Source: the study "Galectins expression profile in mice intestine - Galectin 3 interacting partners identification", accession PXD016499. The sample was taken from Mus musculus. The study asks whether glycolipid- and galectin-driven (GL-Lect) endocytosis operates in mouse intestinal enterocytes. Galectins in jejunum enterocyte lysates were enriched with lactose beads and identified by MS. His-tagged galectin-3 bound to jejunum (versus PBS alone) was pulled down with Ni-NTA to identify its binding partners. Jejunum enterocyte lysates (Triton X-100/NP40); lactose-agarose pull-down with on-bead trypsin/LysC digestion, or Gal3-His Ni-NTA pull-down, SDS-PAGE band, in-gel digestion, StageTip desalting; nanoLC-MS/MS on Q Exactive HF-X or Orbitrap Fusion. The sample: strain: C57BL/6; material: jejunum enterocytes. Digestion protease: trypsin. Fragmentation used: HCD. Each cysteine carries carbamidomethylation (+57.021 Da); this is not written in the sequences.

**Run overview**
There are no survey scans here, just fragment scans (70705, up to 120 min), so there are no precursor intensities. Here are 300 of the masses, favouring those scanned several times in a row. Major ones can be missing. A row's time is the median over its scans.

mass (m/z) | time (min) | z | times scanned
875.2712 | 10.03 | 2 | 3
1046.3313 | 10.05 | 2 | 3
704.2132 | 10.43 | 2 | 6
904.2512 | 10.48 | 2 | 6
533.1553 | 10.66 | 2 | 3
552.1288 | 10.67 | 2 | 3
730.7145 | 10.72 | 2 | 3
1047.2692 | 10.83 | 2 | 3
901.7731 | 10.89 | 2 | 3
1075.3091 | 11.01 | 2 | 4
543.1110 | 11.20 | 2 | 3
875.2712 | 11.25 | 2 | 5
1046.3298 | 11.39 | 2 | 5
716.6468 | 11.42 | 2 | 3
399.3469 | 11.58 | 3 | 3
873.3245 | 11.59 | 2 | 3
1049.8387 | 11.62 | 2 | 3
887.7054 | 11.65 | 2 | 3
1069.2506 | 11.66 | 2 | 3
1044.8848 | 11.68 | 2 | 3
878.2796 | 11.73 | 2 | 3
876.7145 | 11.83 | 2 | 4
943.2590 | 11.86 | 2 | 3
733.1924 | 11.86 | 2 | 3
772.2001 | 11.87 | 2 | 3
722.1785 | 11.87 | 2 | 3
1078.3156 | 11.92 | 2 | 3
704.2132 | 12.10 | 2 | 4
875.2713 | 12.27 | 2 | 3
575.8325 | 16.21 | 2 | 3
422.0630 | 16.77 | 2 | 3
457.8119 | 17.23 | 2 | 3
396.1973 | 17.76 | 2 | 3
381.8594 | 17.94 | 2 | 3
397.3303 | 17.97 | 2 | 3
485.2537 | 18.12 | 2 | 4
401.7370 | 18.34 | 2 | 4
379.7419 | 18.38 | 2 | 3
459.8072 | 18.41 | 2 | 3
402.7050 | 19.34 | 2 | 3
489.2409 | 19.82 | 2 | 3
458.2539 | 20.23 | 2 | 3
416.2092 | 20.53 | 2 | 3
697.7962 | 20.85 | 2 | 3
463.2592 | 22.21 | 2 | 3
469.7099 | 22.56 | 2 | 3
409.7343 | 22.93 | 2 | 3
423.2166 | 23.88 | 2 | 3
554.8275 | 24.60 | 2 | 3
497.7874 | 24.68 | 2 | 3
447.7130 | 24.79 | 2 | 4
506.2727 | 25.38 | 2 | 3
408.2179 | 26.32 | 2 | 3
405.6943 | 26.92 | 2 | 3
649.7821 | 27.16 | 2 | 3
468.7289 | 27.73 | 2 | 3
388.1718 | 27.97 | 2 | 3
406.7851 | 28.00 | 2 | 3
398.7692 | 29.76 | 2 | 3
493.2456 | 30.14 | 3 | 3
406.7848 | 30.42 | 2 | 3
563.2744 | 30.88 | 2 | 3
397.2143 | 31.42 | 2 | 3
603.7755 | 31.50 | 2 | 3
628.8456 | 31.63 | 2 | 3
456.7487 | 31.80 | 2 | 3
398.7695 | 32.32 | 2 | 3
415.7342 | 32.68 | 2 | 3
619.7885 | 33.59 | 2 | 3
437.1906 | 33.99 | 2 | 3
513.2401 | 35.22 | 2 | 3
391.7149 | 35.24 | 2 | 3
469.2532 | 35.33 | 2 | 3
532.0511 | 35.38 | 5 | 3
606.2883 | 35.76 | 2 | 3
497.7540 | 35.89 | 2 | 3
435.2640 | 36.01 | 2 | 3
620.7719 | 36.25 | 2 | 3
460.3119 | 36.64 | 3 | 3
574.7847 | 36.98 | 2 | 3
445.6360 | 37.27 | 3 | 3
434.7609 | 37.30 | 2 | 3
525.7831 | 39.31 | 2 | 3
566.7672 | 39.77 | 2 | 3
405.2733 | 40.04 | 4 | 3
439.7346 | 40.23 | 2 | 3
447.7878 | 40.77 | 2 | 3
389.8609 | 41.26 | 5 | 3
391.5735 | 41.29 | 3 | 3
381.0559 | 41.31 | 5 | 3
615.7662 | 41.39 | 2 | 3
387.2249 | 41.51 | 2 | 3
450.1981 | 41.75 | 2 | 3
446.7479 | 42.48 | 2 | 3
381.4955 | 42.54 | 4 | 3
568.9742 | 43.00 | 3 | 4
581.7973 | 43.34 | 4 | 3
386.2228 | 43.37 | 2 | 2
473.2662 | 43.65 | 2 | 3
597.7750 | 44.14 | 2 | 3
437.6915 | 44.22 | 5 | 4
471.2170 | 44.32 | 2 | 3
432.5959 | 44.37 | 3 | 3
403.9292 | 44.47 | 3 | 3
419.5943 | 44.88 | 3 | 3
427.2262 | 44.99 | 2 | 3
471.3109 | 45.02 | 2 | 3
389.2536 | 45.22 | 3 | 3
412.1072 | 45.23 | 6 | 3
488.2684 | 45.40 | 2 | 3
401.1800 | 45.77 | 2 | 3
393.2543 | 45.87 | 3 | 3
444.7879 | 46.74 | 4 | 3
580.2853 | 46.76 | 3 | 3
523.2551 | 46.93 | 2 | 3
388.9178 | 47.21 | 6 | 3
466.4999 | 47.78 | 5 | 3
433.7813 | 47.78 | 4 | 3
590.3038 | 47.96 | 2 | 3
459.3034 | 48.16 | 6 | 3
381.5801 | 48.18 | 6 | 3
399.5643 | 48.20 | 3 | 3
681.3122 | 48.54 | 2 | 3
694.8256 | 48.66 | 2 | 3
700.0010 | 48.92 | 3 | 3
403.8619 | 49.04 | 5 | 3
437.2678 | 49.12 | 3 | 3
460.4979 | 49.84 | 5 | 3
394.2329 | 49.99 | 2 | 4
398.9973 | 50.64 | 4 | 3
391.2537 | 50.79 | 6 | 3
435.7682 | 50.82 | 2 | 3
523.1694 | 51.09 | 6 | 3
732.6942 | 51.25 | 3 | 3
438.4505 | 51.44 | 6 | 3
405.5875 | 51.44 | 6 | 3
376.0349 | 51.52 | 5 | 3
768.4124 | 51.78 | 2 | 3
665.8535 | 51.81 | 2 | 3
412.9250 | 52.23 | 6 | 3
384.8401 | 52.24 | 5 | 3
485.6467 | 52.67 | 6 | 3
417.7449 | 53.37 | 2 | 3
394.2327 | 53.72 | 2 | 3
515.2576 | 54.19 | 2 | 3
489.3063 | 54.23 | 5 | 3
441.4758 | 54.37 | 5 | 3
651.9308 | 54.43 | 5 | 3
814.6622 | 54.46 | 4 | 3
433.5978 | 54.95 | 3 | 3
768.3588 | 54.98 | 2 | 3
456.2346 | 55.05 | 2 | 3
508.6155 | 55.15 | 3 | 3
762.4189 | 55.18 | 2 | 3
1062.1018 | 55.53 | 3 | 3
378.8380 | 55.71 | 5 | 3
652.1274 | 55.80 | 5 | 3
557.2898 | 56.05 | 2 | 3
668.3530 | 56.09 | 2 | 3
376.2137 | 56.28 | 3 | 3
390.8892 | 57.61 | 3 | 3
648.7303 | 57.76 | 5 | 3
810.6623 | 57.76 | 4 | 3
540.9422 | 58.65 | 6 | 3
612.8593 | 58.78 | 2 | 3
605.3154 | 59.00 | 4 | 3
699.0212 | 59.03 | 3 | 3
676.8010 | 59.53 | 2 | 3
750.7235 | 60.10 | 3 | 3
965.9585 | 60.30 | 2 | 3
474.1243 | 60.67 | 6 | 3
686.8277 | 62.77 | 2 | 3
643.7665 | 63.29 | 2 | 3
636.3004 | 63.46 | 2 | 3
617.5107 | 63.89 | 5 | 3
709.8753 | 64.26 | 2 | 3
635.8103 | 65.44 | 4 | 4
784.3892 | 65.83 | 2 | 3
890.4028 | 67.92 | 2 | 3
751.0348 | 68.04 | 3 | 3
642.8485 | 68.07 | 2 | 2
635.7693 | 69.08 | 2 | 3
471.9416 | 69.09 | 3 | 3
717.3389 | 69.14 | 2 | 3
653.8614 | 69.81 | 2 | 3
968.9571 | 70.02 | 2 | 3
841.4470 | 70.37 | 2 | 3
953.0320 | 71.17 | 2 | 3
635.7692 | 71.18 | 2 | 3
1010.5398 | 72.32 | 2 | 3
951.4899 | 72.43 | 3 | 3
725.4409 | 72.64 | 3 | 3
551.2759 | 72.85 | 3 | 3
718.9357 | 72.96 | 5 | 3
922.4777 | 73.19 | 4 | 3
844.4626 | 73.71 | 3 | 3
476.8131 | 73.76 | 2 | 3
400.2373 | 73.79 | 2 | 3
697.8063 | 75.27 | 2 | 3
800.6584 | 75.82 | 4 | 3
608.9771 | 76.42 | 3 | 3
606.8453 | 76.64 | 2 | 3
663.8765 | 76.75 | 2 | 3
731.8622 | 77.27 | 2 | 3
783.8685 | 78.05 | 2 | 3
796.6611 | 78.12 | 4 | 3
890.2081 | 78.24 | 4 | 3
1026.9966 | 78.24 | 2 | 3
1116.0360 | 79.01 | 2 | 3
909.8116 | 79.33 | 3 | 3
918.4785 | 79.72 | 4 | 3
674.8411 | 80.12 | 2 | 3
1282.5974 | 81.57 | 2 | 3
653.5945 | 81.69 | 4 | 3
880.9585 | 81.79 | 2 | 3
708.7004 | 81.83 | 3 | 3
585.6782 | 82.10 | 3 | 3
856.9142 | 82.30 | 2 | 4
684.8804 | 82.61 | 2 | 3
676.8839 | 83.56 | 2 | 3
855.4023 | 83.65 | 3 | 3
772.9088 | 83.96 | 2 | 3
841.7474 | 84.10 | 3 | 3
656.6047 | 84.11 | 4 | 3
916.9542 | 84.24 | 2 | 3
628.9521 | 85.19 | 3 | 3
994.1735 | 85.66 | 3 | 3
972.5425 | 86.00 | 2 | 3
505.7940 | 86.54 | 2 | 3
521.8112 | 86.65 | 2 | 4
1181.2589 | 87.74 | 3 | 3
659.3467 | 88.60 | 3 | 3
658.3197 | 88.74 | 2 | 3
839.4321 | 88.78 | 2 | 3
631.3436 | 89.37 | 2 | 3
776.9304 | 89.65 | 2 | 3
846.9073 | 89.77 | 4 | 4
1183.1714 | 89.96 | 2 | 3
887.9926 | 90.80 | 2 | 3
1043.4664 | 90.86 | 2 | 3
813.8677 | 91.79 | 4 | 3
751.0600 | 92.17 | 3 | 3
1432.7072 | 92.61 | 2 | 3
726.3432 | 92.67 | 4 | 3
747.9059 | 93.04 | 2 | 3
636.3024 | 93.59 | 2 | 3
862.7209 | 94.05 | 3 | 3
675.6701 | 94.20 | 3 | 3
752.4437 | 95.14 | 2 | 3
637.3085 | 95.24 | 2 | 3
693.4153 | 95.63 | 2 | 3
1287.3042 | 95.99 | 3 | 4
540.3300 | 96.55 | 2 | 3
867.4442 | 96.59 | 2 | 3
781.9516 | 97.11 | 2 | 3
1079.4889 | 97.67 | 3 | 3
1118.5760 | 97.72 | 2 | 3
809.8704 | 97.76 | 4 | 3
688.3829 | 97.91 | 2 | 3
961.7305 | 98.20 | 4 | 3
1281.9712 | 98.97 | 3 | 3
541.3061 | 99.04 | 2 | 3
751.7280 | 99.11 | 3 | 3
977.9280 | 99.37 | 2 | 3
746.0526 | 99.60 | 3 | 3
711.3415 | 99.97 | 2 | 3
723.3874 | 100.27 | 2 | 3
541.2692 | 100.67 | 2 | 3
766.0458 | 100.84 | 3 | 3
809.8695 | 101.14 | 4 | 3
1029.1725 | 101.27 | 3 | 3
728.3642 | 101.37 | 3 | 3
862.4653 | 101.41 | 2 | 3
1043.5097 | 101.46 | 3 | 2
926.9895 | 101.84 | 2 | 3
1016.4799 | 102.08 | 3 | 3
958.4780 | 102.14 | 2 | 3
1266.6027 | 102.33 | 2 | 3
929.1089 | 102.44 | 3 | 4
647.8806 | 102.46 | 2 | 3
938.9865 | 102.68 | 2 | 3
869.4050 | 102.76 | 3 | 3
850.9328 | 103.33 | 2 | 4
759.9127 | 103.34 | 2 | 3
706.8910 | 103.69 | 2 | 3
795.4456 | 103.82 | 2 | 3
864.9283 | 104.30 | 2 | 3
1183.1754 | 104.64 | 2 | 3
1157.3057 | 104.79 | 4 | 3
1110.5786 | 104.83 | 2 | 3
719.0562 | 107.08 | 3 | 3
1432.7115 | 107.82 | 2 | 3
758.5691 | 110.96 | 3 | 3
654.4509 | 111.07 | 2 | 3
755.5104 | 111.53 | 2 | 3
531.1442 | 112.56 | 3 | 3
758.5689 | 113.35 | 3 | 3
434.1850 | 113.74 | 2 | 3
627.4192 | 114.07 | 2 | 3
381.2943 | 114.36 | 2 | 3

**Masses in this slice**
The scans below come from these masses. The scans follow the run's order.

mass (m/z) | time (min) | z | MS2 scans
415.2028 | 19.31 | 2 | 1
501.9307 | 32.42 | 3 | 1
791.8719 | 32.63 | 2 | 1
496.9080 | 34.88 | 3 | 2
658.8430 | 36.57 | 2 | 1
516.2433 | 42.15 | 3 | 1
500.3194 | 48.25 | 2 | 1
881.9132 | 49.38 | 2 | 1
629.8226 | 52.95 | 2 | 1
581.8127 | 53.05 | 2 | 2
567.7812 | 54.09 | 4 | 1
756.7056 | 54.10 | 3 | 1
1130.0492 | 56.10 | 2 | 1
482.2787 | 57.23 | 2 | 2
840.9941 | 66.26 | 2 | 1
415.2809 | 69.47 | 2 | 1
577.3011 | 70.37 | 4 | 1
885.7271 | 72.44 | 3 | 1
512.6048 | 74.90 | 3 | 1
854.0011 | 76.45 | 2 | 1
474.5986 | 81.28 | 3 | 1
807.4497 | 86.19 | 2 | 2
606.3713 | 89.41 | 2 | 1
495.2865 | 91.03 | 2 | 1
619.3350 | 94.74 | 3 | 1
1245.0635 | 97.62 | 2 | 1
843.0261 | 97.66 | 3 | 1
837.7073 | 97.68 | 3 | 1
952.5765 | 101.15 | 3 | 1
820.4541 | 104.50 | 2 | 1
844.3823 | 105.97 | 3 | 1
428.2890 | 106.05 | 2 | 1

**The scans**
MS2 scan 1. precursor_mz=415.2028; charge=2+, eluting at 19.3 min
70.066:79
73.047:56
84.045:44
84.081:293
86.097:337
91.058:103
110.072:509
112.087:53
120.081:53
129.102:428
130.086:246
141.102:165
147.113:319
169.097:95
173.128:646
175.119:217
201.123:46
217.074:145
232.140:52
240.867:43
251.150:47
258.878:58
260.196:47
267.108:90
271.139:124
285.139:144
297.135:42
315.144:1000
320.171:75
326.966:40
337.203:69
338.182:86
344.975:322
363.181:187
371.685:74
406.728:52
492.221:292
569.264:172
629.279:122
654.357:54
Peak labels:
ion	m/z
y1 +R	175.12
y2 +G	232.14
y3 +M	363.18
y4 +E	492.22
y5 +H	629.28
y5^2	315.14
y6^2 +L	371.69
b2 +SL	201.12
b3 +H	338.18
b3-H2O	320.17
a2	173.13
int LH	251.15
int HE	267.11
E-H2O immonium	84.05
L/I immonium	86.10
H immonium	110.07
R-NH3 immonium	112.09
Candidate sequences:
- SLHEMGR, 0.99

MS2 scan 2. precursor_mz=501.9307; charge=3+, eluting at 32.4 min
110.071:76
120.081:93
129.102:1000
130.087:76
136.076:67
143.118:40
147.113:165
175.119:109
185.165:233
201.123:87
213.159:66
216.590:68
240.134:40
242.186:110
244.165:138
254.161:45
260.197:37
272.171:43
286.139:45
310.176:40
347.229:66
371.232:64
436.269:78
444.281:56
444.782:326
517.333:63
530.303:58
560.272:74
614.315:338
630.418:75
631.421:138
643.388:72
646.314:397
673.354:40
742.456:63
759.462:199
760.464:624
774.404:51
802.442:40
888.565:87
Peak labels:
ion	m/z
y1 +R	175.12
y12^2	646.31
b2 +VI	213.16
y12-CH4SO^2	614.32
a2	185.17
Candidate sequences:
- VIPRPVM(ox)AGSSSMR, 0.40
- VIPRPVMAGSSSM(ox)R, 0.20
The site of the modification is ambiguous.

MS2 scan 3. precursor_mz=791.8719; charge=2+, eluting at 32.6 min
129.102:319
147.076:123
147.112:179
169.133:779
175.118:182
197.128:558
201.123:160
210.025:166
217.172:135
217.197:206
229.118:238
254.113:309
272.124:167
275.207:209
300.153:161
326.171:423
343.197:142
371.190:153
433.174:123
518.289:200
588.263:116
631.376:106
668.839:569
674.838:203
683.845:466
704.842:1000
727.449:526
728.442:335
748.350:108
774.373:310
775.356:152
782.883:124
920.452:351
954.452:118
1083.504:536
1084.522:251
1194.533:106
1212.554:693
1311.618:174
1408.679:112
Peak labels:
ion	m/z
y1 +K	147.11
y2 +K	275.21
y4 +NE	518.29
y5 +I	631.38
y7 +EC	920.45
y8 +Y	1083.50
y9 +E	1212.55
y10 +V	1311.62
y11 +P	1408.68
y11^2	704.84
y12^2 +S	748.35
b3 +SSP	272.12
b4 +V	371.19
y1-H2O	129.10
y6-NH3	774.37
y9-H2O	1194.53
b3-H2O	254.11
a2	147.08
a4	343.20
precursor-H2O^2	782.88
int PV-CO	169.13
int PV	197.13
int VE-CO	201.12
int VE	229.12
int PVE	326.17
Candidate sequences:
- SSPVEYECINEKK, 0.99

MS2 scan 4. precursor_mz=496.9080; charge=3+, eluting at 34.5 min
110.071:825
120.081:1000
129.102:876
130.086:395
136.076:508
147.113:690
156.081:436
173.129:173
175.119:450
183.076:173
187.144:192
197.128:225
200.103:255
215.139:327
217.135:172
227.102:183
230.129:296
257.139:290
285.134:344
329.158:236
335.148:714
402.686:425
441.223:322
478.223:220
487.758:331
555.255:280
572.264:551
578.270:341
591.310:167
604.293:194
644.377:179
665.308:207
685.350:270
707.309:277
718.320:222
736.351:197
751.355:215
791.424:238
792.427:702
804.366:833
Peak labels:
ion	m/z
y1 +R	175.12
y2 +C	335.15
y4 +KD	578.27
y5 +E	707.31
y6 +P	804.37
y6^2	402.69
b2 +HF	285.13
b4 +VG	441.22
b5 +M	572.26
b6 +L	685.35
a2	257.14
int PE	227.10
H immonium	110.07
F immonium	120.08
Candidate sequences:
- HFVGMLPEKDCR, 0.99

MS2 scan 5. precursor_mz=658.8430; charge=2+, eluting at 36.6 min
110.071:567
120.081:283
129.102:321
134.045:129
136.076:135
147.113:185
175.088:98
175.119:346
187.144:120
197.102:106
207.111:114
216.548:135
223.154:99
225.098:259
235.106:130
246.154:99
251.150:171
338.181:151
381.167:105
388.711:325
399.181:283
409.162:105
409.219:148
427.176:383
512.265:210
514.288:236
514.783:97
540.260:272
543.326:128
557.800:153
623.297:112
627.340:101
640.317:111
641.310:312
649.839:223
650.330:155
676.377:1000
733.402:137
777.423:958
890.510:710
Peak labels:
ion	m/z
y1 +R	175.12
y2 +A	246.15
y3 +Y	409.22
y6 +PAV	676.38
y7 +T	777.42
y8 +L	890.51
y9^2 +H	514.29
y10^2 +S	557.80
b4	427.18
b5 +L	540.26
b6 +T	641.31
b4-H2O	409.16
b6-H2O	623.30
a2	175.09
a4	399.18
a5	512.27
precursor-H2O^2	649.84
precursor-NH3^2	650.33
int SH-CO	197.10
int YA-CO	207.11
int HL-CO	223.15
int SH	225.10
int YA	235.11
int HL	251.15
int SHL	338.18
H immonium	110.07
Y immonium	136.08
Candidate sequences:
- MASHLTPAVYAR, 0.99

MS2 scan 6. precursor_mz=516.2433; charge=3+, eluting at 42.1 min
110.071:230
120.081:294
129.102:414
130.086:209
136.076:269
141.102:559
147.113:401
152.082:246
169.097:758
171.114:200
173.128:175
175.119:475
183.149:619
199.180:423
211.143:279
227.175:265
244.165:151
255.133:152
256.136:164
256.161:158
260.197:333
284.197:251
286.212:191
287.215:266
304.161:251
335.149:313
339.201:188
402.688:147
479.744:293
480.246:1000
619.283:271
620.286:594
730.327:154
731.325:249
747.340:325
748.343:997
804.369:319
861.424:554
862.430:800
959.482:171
Peak labels: -
Candidate sequences: no reliable match

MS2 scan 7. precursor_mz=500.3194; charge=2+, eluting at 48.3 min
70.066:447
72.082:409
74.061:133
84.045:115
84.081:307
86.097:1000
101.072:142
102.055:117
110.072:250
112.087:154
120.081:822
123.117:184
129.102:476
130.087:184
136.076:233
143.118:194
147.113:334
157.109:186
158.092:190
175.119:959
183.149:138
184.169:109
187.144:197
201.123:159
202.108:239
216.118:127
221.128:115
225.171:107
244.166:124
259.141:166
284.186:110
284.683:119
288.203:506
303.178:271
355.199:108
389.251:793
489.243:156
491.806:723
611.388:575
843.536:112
Peak labels:
ion	m/z
y1 +R	175.12
y3 +LT	389.25
y7	843.54
b5	611.39
y1-H2O	157.11
y1-NH3	158.09
y2-NH3	259.14
precursor-NH3^2	491.81
T immonium	74.06
L/I immonium	86.10
R-NH3 immonium	112.09
Candidate sequences:
- RILIDLTR, 0.90

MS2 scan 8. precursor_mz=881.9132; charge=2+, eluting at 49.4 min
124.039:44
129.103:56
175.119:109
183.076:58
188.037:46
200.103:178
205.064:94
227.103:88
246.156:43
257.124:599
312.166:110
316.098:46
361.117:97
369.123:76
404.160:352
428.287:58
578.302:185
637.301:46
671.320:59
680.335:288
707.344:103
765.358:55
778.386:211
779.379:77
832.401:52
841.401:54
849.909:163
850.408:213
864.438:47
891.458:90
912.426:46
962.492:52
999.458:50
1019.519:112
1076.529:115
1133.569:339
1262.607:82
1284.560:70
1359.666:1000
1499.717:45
Peak labels:
ion	m/z
y1 +R	175.12
y2 +A	246.16
y5 +GFQ	578.30
y6 +E	707.34
y7 +A	778.39
y8 +L	891.46
y9 +A	962.49
y10 +G	1019.52
y12 +GG	1133.57
y13 +E	1262.61
y14 +P	1359.67
y14^2	680.34
b2 +AQ	200.10
b3 +G	257.12
b4 +M(ox)	404.16
y14-H2O^2	671.32
y16-CH4SO	1499.72
b2-NH3	183.08
precursor-CH4SO^2	849.91
int GM(ox)	205.06
int PE	227.10
precursor-CH4SO^2 iso1	850.41
Candidate sequences:
- AQGM(ox)PEGGGALAEGFQAR, 0.99

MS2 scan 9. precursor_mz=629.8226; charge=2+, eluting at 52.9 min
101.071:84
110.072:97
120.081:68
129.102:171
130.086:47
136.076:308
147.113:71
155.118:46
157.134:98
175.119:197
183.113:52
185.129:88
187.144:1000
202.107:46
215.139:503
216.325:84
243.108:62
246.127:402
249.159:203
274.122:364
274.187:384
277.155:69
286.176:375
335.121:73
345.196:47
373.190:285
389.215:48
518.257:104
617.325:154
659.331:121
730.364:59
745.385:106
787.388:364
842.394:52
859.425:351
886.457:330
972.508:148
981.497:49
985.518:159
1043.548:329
Peak labels:
ion	m/z
y1 +R	175.12
y6	659.33
y7 +A	730.36
y8 +G	787.39
y9 +V	886.46
y10 +V	985.52
b2 +CL	274.12
b3 +V	373.19
a2	246.13
a3	345.20
Candidate sequences:
- CLVVGAGPCGLR, 0.99
Another precursor seems to contribute: TIALNQVEDVR (2+), giving b2 215.14, y2 274.19, b3 286.18, y3 389.22, y4 518.26, y5 617.33, y6 745.39, y7 859.43, y8 972.51, y9 1043.55

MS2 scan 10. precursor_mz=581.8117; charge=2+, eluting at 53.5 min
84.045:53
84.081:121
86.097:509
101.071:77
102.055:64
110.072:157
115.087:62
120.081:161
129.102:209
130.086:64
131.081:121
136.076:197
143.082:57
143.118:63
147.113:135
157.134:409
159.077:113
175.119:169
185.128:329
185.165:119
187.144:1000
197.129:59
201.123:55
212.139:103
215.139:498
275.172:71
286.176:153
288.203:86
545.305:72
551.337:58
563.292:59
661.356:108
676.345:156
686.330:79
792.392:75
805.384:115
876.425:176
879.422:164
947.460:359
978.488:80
Peak labels:
ion	m/z
y1 +K	147.11
y3 +AG	275.17
y7	661.36
y8 +M	792.39
y9 +S	879.42
y10 +V	978.49
b2 +AI	185.13
y1-H2O	129.10
y1-NH3	130.09
a2	157.13
K-NH3 immonium	84.08
L/I immonium	86.10
Candidate sequences:
- AIVSMGDTLAGK, 0.99
Another precursor seems to contribute: TLAAEMQELR (2+), giving y1 175.12, b2 215.14, b3 286.18, y2 288.20, y4 545.31, y5 676.35, y6 805.38, y7 876.43, y8 947.46

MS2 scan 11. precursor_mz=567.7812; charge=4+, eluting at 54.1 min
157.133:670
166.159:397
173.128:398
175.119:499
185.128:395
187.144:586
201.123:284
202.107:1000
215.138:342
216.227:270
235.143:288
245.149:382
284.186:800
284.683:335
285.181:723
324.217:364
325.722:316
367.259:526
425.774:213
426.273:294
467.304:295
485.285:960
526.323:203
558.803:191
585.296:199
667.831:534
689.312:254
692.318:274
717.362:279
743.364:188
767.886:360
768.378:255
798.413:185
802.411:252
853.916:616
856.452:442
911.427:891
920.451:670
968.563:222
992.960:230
Peak labels:
ion	m/z
y1 +R	175.12
y11^2	667.83
y12^2 +V	717.36
y13^2 +T	767.89
y15^2 +GD	853.92
y16^2 +D	911.43
y17^2 +Y	992.96
b2 +AL	185.13
a2	157.13
Candidate sequences:
- ALVYDGDTVSVHRPSFYADR, 0.90

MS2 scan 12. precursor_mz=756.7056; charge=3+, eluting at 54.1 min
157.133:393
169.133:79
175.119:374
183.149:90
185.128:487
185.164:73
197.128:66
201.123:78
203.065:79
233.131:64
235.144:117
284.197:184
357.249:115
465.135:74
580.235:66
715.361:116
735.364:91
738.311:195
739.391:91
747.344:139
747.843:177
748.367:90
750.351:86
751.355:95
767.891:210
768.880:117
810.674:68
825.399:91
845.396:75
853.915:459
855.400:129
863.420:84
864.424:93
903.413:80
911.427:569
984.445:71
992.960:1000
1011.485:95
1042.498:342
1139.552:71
The same neutral mass as scan 11, at another charge and at about the same time. Recurring here: that scan's b2, y1, y13^2, y15^2, y16^2 and y17^2.
Peak labels:
ion	m/z
y1 +R	175.12
y7	855.40
y13^2	767.89
y14^2 +D	825.40
y15^2 +G	853.92
y16^2 +D	911.43
y17^2 +Y	992.96
y18^2 +V	1042.50
b2 +AL	185.13
b3 +V	284.20
y15-NH3^2	845.40
y17-NH3^2	984.45
b16-NH3^2	864.42
a2	157.13
int TV	201.12
Candidate sequences:
- ALVYDGDTVSVHRPSFYADR, 0.90

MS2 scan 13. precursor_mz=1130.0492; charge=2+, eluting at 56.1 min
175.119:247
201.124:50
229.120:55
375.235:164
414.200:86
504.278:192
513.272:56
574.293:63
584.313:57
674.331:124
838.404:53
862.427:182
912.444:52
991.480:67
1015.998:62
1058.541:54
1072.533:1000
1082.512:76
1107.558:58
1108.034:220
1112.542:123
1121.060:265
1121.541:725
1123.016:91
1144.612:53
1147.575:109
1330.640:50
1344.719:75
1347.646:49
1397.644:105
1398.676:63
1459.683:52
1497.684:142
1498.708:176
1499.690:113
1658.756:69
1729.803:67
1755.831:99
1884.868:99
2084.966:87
Peak labels:
ion	m/z
y1 +R	175.12
y3 +TV	375.24
y4 +E	504.28
y8	862.43
y9 +E	991.48
y10 +R	1147.58
y10^2	574.29
y12 +AE	1347.65
y12^2	674.33
y15^2 +AQE	838.40
y19^2	1016.00
y20^2 +L	1072.53
b2 +DL	229.12
b4 +GQ	414.20
b5 +V	513.27
b6 +A	584.31
b9 +AQE	912.44
b11 +AE	1112.54
b13 +RE	1397.64
b17	1755.83
b18 +E	1884.87
b20 +TV	2084.97
y12-NH3	1330.64
y13-NH3	1459.68
y15-NH3	1658.76
y16-NH3	1729.80
a2	201.12
precursor-H2O^2	1121.06
precursor-NH3^2	1121.54
Candidate sequences:
- DLGQVAAQEAEREGATEETVR, 0.99

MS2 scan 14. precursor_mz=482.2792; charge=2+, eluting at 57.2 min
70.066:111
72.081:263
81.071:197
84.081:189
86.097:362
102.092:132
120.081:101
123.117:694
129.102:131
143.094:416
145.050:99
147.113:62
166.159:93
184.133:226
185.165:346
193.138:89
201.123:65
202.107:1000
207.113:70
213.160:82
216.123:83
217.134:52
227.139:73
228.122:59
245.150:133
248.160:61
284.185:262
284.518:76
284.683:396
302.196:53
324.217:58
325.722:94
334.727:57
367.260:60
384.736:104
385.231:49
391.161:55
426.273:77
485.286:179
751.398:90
Peak labels:
ion	m/z
y1 +K	147.11
y2 +T	248.16
y6	751.40
b2 +VL	213.16
y1-H2O	129.10
a2	185.17
int ENF	391.16
V immonium	72.08
K-NH3 immonium	84.08
L/I immonium	86.10
F immonium	120.08
Candidate sequences:
- VLENFLTK, 0.90

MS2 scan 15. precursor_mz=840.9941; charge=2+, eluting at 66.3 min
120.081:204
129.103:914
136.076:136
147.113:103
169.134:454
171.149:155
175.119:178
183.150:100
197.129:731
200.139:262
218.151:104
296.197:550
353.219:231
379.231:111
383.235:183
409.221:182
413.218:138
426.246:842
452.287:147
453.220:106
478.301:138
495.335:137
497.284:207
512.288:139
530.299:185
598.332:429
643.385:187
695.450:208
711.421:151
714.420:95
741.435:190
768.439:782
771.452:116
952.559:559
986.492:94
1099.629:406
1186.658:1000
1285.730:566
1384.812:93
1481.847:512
Peak labels:
ion	m/z
y1 +R	175.12
y4 +PPG	426.25
y5 +A	497.28
y6 +T	598.33
y7 +I	711.42
y8 +G	768.44
y10 +IA	952.56
y11 +F	1099.63
y12 +S	1186.66
y13 +V	1285.73
y15 +PV	1481.85
y15^2	741.44
b2 +AK	200.14
b5 +PVV	495.34
y4-NH3	409.22
b4-NH3	379.23
b5-NH3	478.30
int PV-CO	169.13
int PV	197.13
int PVV	296.20
int PVVSF	530.30
int PVVSFI	643.39
F immonium	120.08
Candidate sequences:
- AKPVVSFIAGITAPPGR, 0.98

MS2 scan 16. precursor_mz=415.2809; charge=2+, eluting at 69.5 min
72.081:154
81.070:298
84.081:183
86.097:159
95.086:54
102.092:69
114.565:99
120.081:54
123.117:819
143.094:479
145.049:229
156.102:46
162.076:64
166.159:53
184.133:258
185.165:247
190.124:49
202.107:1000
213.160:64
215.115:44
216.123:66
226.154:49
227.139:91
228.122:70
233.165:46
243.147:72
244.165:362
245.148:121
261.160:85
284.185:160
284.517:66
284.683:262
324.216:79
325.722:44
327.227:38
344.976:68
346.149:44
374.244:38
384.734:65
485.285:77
Peak labels:
ion	m/z
y2 +PK	244.17
b2 +VL	213.16
y2-H2O	226.15
y2-NH3	227.14
a2	185.17
V immonium	72.08
K-NH3 immonium	84.08
L/I immonium	86.10
F immonium	120.08
Candidate sequences:
- VLFLIPK, 0.90

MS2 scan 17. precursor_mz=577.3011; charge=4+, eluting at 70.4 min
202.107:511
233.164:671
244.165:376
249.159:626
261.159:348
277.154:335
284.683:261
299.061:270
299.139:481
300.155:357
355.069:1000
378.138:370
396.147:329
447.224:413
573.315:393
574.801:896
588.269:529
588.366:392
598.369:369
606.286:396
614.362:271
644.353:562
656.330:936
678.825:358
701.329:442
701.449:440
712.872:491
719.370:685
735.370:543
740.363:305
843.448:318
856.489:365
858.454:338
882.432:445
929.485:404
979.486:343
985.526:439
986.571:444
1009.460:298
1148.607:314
Peak labels:
ion	m/z
y2 +PK	244.17
y5 +KQN	614.36
y7 +EL	856.49
y8 +E	985.53
y9^2 +Y	574.80
y10^2 +Y	656.33
y11^2 +L	712.87
b3 +EEH	396.15
b5 +PL	606.29
b6 +L	719.37
b7 +Y	882.43
b3-H2O	378.14
b5-H2O	588.27
Candidate sequences:
- EEHPLLYLYYEELKQNPK, 0.90

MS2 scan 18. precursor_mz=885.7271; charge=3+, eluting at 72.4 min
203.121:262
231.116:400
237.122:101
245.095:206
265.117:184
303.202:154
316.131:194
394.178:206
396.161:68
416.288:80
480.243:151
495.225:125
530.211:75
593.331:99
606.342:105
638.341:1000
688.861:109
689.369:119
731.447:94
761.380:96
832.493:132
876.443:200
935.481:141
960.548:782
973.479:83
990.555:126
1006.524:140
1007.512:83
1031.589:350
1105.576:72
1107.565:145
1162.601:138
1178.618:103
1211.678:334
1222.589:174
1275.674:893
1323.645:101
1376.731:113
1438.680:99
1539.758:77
Peak labels: -
Candidate sequences: not identified

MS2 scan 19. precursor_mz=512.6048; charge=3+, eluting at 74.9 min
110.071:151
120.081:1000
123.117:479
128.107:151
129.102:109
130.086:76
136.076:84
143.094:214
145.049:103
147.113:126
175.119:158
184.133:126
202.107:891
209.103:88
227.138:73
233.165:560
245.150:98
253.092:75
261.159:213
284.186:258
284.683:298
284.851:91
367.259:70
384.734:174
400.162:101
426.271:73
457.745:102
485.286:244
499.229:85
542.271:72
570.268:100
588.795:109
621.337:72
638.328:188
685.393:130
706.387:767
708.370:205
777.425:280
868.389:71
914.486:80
Peak labels:
ion	m/z
y1 +R	175.12
y6	706.39
y7 +A	777.43
y8 +H	914.49
y8^2	457.75
y10^2 +FD	588.80
y11^2 +V	638.33
b2 +FL	261.16
a2	233.17
int HA	209.10
int DH	253.09
int FDH	400.16
int VFDH	499.23
H immonium	110.07
F immonium	120.08
Candidate sequences:
- FLVFDHAPFSSIR, 0.99

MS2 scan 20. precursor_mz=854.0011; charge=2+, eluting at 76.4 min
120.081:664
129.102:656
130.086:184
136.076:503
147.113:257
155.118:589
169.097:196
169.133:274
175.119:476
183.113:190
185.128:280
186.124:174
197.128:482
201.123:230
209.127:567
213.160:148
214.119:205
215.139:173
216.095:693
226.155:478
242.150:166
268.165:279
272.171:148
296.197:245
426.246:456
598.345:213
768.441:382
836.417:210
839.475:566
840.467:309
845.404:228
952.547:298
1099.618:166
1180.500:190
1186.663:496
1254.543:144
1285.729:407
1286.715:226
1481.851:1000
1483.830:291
Compared with scan 15, this peptide measures about 26.01 Da heavier. Shared peaks include that scan's y1, y4, y8, y11, y12, y13 and y15. Shifted by that mass: scan 15's b2 to 226.16.
Peak labels:
ion	m/z
y1 +R	175.12
y4 +PPG	426.25
y8	768.44
y9 +A	839.48
y11 +FI	1099.62
y12 +S	1186.66
y13 +V	1285.73
y15 +PV	1481.85
b2 +(+26)-AK	226.16
b2-NH3	209.13
int AP	169.10
int PV-CO	169.13
int IA	185.13
int PV	197.13
int IT	215.14
int IAG	242.15
int PVV	296.20
F immonium	120.08
Candidate sequences:
- (+26)-AKPVVSFIAGITAPPGR, 0.85

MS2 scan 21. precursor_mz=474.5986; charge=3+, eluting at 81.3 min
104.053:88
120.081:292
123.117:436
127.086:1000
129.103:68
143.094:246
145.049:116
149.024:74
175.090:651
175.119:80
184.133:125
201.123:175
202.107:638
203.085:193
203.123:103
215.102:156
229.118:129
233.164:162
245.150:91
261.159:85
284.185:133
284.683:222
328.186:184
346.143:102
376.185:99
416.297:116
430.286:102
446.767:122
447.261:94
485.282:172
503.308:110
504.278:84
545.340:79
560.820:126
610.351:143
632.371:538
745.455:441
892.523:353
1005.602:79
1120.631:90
Peak labels:
ion	m/z
y3 +LRK	416.30
y4 +E	545.34
y5 +S	632.37
y6 +L	745.46
y7 +F	892.52
y7^2	446.77
y8 +L	1005.60
y8^2	503.31
y9 +D	1120.63
y9^2	560.82
y10^2 +V	610.35
b2 +AM	203.09
y1-H2O	129.10
a2	175.09
int LS	201.12
int VD	215.10
int DL	229.12
int LF-CO	233.16
int LF	261.16
int VDL	328.19
int MVD	346.14
int DLF	376.19
M immonium	104.05
F immonium	120.08
Candidate sequences:
- AMVDLFLSELRK, 0.99

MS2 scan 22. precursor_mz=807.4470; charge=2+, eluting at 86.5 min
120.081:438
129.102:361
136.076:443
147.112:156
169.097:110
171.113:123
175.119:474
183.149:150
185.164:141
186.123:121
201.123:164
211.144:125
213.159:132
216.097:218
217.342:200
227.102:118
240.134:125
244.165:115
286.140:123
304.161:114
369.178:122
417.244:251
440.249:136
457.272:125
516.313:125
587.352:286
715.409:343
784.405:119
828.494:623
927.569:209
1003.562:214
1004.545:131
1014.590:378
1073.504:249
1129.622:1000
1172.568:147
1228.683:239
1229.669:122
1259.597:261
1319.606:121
Peak labels:
ion	m/z
y1 +R	175.12
y2 +E	304.16
y3 +I	417.24
y4 +V	516.31
y5 +A	587.35
y6 +Q	715.41
y7 +L	828.49
y8 +V	927.57
y9 +S	1014.59
y10 +D	1129.62
y11 +V	1228.68
b2 +LG	171.11
b4-NH3	369.18
a3	244.17
int VL-CO	185.16
int VL	213.16
int TN	216.10
Candidate sequences:
- LGTNVDSVLQAVIER, 0.99

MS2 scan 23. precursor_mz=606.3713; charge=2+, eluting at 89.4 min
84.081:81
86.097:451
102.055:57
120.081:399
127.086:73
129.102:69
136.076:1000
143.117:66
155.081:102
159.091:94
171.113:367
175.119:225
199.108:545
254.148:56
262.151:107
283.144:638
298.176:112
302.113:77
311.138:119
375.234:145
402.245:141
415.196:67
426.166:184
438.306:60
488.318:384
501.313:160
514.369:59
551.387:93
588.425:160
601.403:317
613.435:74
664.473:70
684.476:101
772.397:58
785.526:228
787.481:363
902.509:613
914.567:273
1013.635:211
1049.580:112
Peak labels:
ion	m/z
y1 +R	175.12
y4 +LLL	514.37
y5 +V	613.44
y6 +A	684.48
y7 +T	785.53
y8 +E	914.57
y9 +V	1013.64
b2 +(+26)-TA	199.11
b3 +V	298.18
a2	171.11
L/I immonium	86.10
E immonium	102.06
Candidate sequences:
- (+26)-TAVETAVLLLR, 0.65

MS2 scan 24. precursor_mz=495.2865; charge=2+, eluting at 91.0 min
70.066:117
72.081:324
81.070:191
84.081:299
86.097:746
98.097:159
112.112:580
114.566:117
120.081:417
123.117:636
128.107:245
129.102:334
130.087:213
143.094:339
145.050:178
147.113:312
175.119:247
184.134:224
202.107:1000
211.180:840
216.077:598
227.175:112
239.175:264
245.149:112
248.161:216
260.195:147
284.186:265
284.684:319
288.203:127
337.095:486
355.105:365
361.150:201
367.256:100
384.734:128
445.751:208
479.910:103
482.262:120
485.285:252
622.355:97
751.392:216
Against scan 14, the neutral mass is about 26.01 Da heavier. Shared peaks include scan 14's y1, y2 and y6. Moved by the same mass: that scan's b2 to 239.18.
Peak labels:
ion	m/z
y1 +K	147.11
y2 +T	248.16
y5 +NFL	622.36
y6 +E	751.39
b2 +(+26)-VL	239.18
b4 +EN	482.26
y1-H2O	129.10
y1-NH3	130.09
a1	98.10
a2	211.18
V immonium	72.08
K-NH3 immonium	84.08
L/I immonium	86.10
F immonium	120.08
Candidate sequences:
- (+26)-VLENFLTK, 0.85

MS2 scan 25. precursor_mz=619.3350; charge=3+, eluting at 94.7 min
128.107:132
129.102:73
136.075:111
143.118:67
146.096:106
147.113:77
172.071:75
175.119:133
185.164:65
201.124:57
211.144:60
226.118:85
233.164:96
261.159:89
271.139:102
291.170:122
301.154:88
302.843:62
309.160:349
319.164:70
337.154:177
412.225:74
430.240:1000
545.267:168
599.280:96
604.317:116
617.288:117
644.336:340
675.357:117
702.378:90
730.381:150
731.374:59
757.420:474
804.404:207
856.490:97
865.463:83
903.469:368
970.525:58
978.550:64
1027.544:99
Peak labels:
ion	m/z
y1 +R	175.12
y4 +PSA	430.24
y5 +D	545.27
y6 +V	644.34
y7 +L	757.42
y8 +V	856.49
y9 +N	970.53
y10 +G	1027.54
b2 +(ac)-LY	319.16
b6	617.29
b7 +I	730.38
y4-H2O	412.23
b2-H2O	301.15
b6-H2O	599.28
a1	128.11
a2	291.17
a7	702.38
int GN	172.07
int VGN	271.14
Y immonium	136.08
Candidate sequences:
- (ac)-LYSGPGIVGNVLVDPSAR, 0.85

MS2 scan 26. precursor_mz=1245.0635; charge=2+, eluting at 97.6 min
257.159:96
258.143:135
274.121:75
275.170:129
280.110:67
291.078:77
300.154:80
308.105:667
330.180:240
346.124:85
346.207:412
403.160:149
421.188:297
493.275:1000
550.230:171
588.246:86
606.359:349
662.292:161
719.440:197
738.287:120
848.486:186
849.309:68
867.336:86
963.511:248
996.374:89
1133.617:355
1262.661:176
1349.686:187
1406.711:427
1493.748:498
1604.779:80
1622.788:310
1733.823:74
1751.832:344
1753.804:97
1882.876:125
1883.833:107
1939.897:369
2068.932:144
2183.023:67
Peak labels:
ion	m/z
y2 +QK	275.17
y3 +A	346.21
y4 +F	493.28
y5 +I	606.36
y6 +L	719.44
y7 +E	848.49
y8 +D	963.51
y10 +GL	1133.62
y11 +E	1262.66
y12 +S	1349.69
y13 +G	1406.71
y14 +S	1493.75
y15 +E	1622.79
y16 +E	1751.83
y17 +M	1882.88
y18 +G	1939.90
y19 +E	2068.93
b2 +FC	308.11
b3 +L	421.19
b4 +E	550.23
b6 +GM	738.29
b7 +E	867.34
b8 +E	996.37
y2-H2O	257.16
y2-NH3	258.14
y15-H2O	1604.78
y16-H2O	1733.82
a2	280.11
int CL	274.12
int LEG	300.15
int EES	346.12
int CLE	403.16
Candidate sequences:
- FCLEGMEESGSEGLDELIFAQK, 0.99

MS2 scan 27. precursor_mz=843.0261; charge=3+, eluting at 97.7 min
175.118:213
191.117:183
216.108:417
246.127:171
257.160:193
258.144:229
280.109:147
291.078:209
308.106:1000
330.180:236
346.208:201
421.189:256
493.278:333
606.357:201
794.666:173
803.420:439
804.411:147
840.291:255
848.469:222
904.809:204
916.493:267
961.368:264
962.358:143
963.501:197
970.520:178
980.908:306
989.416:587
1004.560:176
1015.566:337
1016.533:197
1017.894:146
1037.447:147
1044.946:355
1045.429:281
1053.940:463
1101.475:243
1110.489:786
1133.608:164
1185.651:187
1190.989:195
Peak labels:
ion	m/z
y3 +AQK	346.21
y4 +F	493.28
y5 +I	606.36
y8 +DEL	963.50
y10 +GL	1133.61
y18^2	989.42
y19^2 +E	1053.94
y20^2 +L	1110.49
b2 +FC	308.11
b3 +L	421.19
y2-H2O	257.16
y2-NH3	258.14
y18-NH3^2	980.91
y19-H2O^2	1044.95
y19-NH3^2	1045.43
y20-H2O^2	1101.48
a2	280.11
Candidate sequences:
- FCLEGMEESGSEGLDELIFAQK plus a calcium ion in place of two protons (+37.947 Da), site not determined, 0.40

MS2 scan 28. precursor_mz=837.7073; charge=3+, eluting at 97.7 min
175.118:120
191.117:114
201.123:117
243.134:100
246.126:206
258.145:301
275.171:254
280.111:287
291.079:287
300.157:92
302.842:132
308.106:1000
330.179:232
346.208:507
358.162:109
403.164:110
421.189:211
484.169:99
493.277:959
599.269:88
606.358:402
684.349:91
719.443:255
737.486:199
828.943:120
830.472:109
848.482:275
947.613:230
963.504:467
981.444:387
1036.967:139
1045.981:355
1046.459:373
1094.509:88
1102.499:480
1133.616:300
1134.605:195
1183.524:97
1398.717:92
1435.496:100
Compared with scan 26, this peptide measures about 21.99 Da heavier. The peaks in common include that scan's y2, y3, y4, y5, y6, y7, y8 and y10.
Peak labels:
ion	m/z
y2 +QK	275.17
y3 +A	346.21
y4 +F	493.28
y5 +I	606.36
y6 +L	719.44
y7 +E	848.48
y8 +D	963.50
y10 +GL	1133.62
y18^2	981.44
y20^2 +LE	1102.50
b2 +FC	308.11
b3 +L	421.19
b13	1435.50
y2-NH3	258.15
y7-H2O	830.47
y19-H2O^2	1036.97
a2	280.11
int LE	243.13
int LEG	300.16
int LDE	358.16
int CLE	403.16
Candidate sequences:
- FCLEGMEESGSEGLDELIFAQK with a sodium ion in place of a proton (+21.982 Da); the site is not settled, 0.90

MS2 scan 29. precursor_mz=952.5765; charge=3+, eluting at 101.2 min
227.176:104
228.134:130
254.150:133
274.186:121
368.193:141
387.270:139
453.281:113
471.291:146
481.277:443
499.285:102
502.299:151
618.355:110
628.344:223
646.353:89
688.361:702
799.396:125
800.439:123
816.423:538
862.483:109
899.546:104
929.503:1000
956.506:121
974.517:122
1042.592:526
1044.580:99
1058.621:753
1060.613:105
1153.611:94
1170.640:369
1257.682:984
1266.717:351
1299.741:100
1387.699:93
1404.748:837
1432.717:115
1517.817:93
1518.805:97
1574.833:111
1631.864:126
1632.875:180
Peak labels:
ion	m/z
y2 +VR	274.19
y3 +I	387.27
y8	862.48
y9^2 +V	481.28
y10 +P	1058.62
y12 +QL	1299.74
y23^2	1266.72
b16^2	899.55
y4-NH3	471.29
Candidate sequences:
- LPLGLLLHPFKDLVQLPVVTSSTIVR, 0.60
Another precursor seems to contribute: GTLGGLFSQILQGEDIVR (2+), giving b6 499.29, b7 646.35, y6 688.36, y8 929.50, y10 1170.64, y12 1404.75, y13 1517.82, y15 1631.86

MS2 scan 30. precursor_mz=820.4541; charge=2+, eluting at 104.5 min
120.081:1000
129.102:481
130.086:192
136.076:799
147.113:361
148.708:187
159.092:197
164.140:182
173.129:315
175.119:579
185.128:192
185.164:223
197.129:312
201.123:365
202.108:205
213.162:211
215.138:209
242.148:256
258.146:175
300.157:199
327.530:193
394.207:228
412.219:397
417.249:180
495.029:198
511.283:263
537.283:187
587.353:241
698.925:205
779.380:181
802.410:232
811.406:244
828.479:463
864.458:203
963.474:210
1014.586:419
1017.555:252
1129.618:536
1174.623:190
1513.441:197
Compared with scan 22, the neutral mass is about 26.01 Da heavier. The peaks in common include that scan's y1, y3, y5, y7, y9 and y10. Shifted by that mass: that scan's b2 to 197.13.
Peak labels:
ion	m/z
y1 +R	175.12
y3 +IE	417.25
y5 +AV	587.35
y7 +LQ	828.48
y9 +SV	1014.59
y10 +D	1129.62
b2 +(+26)-LG	197.13
b4 +TN	412.22
b5 +V	511.28
b4-H2O	394.21
Candidate sequences:
- (+26)-LGTNVDSVLQAVIER, 0.90

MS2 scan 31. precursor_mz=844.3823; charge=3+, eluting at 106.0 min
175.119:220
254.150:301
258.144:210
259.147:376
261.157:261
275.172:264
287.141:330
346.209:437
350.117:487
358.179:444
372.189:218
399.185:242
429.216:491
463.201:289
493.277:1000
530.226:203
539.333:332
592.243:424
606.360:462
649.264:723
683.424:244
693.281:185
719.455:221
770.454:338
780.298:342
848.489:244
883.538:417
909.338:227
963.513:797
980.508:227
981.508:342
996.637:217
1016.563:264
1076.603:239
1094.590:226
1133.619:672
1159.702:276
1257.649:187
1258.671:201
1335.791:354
Against scan 26, the neutral mass is about 42.01 Da heavier. Shared peaks include scan 26's y2, y3, y4, y5, y7, y8 and y10. Moved by the same mass: scan 26's b2 to 350.12, b3 to 463.20, b4 to 592.24, b6 to 780.30.
Peak labels:
ion	m/z
y2 +QK	275.17
y3 +A	346.21
y4 +F	493.28
y5 +I	606.36
y7 +EL	848.49
y8 +D	963.51
y9 +L	1076.60
y10 +G	1133.62
b2 +(ac)-FC	350.12
b3 +L	463.20
b4 +E	592.24
b5 +G	649.26
b6 +M	780.30
y2-NH3	258.14
int IF	261.16
Candidate sequences:
- (ac)-FCLEGMEESGSEGLDELIFAQK, 0.90

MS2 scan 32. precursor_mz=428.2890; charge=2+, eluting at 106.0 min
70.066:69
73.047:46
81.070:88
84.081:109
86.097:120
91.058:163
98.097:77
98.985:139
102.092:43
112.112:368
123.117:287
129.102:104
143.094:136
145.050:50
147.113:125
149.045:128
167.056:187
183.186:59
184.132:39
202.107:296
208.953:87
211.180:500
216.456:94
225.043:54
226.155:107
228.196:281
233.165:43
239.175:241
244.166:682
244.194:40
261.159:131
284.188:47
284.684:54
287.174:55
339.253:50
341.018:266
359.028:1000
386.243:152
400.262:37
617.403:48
Peak labels:
ion	m/z
y1 +K	147.11
y2 +P	244.17
y5 +FLI	617.40
b2 +(+26)-VL	239.18
b3 +F	386.24
y1-H2O	129.10
y2-H2O	226.16
a1	98.10
a2	211.18
P immonium	70.07
K-NH3 immonium	84.08
L/I immonium	86.10
Candidate sequences:
- (+26)-VLFLIPK, 0.90

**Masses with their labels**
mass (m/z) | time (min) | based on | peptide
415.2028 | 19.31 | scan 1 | SLHEMGR
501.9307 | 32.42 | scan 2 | VIPRPVM(ox)AGSSSMR (only a guess)
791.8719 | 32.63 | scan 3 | SSPVEYECINEKK
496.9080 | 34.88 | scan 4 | HFVGMLPEKDCR
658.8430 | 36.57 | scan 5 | MASHLTPAVYAR
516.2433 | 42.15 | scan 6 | unknown
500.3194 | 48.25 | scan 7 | RILIDLTR
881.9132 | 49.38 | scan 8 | AQGM(ox)PEGGGALAEGFQAR
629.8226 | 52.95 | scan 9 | CLVVGAGPCGLR
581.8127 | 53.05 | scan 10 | AIVSMGDTLAGK
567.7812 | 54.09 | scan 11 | ALVYDGDTVSVHRPSFYADR
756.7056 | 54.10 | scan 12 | ALVYDGDTVSVHRPSFYADR
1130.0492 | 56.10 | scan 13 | DLGQVAAQEAEREGATEETVR
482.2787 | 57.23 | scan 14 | VLENFLTK
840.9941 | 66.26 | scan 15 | AKPVVSFIAGITAPPGR
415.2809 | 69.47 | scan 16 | VLFLIPK
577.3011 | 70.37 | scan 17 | EEHPLLYLYYEELKQNPK
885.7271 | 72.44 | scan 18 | unknown
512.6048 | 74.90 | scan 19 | FLVFDHAPFSSIR
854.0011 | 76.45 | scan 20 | (+26)-AKPVVSFIAGITAPPGR
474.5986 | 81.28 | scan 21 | AMVDLFLSELRK
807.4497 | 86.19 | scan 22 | LGTNVDSVLQAVIER
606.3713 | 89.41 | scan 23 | (+26)-TAVETAVLLLR (uncertain)
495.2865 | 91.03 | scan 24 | (+26)-VLENFLTK
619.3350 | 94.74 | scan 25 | (ac)-LYSGPGIVGNVLVDPSAR
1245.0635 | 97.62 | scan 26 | FCLEGMEESGSEGLDELIFAQK
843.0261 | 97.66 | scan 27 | FCLEGMEESGSEGLDELIFAQK plus a calcium ion in place of two protons (+37.947 Da), site not determined (only a guess)
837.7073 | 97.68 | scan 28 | FCLEGMEESGSEGLDELIFAQK with a sodium ion in place of a proton (+21.982 Da) (unlocalised)
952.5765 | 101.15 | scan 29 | LPLGLLLHPFKDLVQLPVVTSSTIVR (uncertain)
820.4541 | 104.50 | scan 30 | (+26)-LGTNVDSVLQAVIER
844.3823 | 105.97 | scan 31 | (ac)-FCLEGMEESGSEGLDELIFAQK
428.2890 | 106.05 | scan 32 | (+26)-VLFLIPK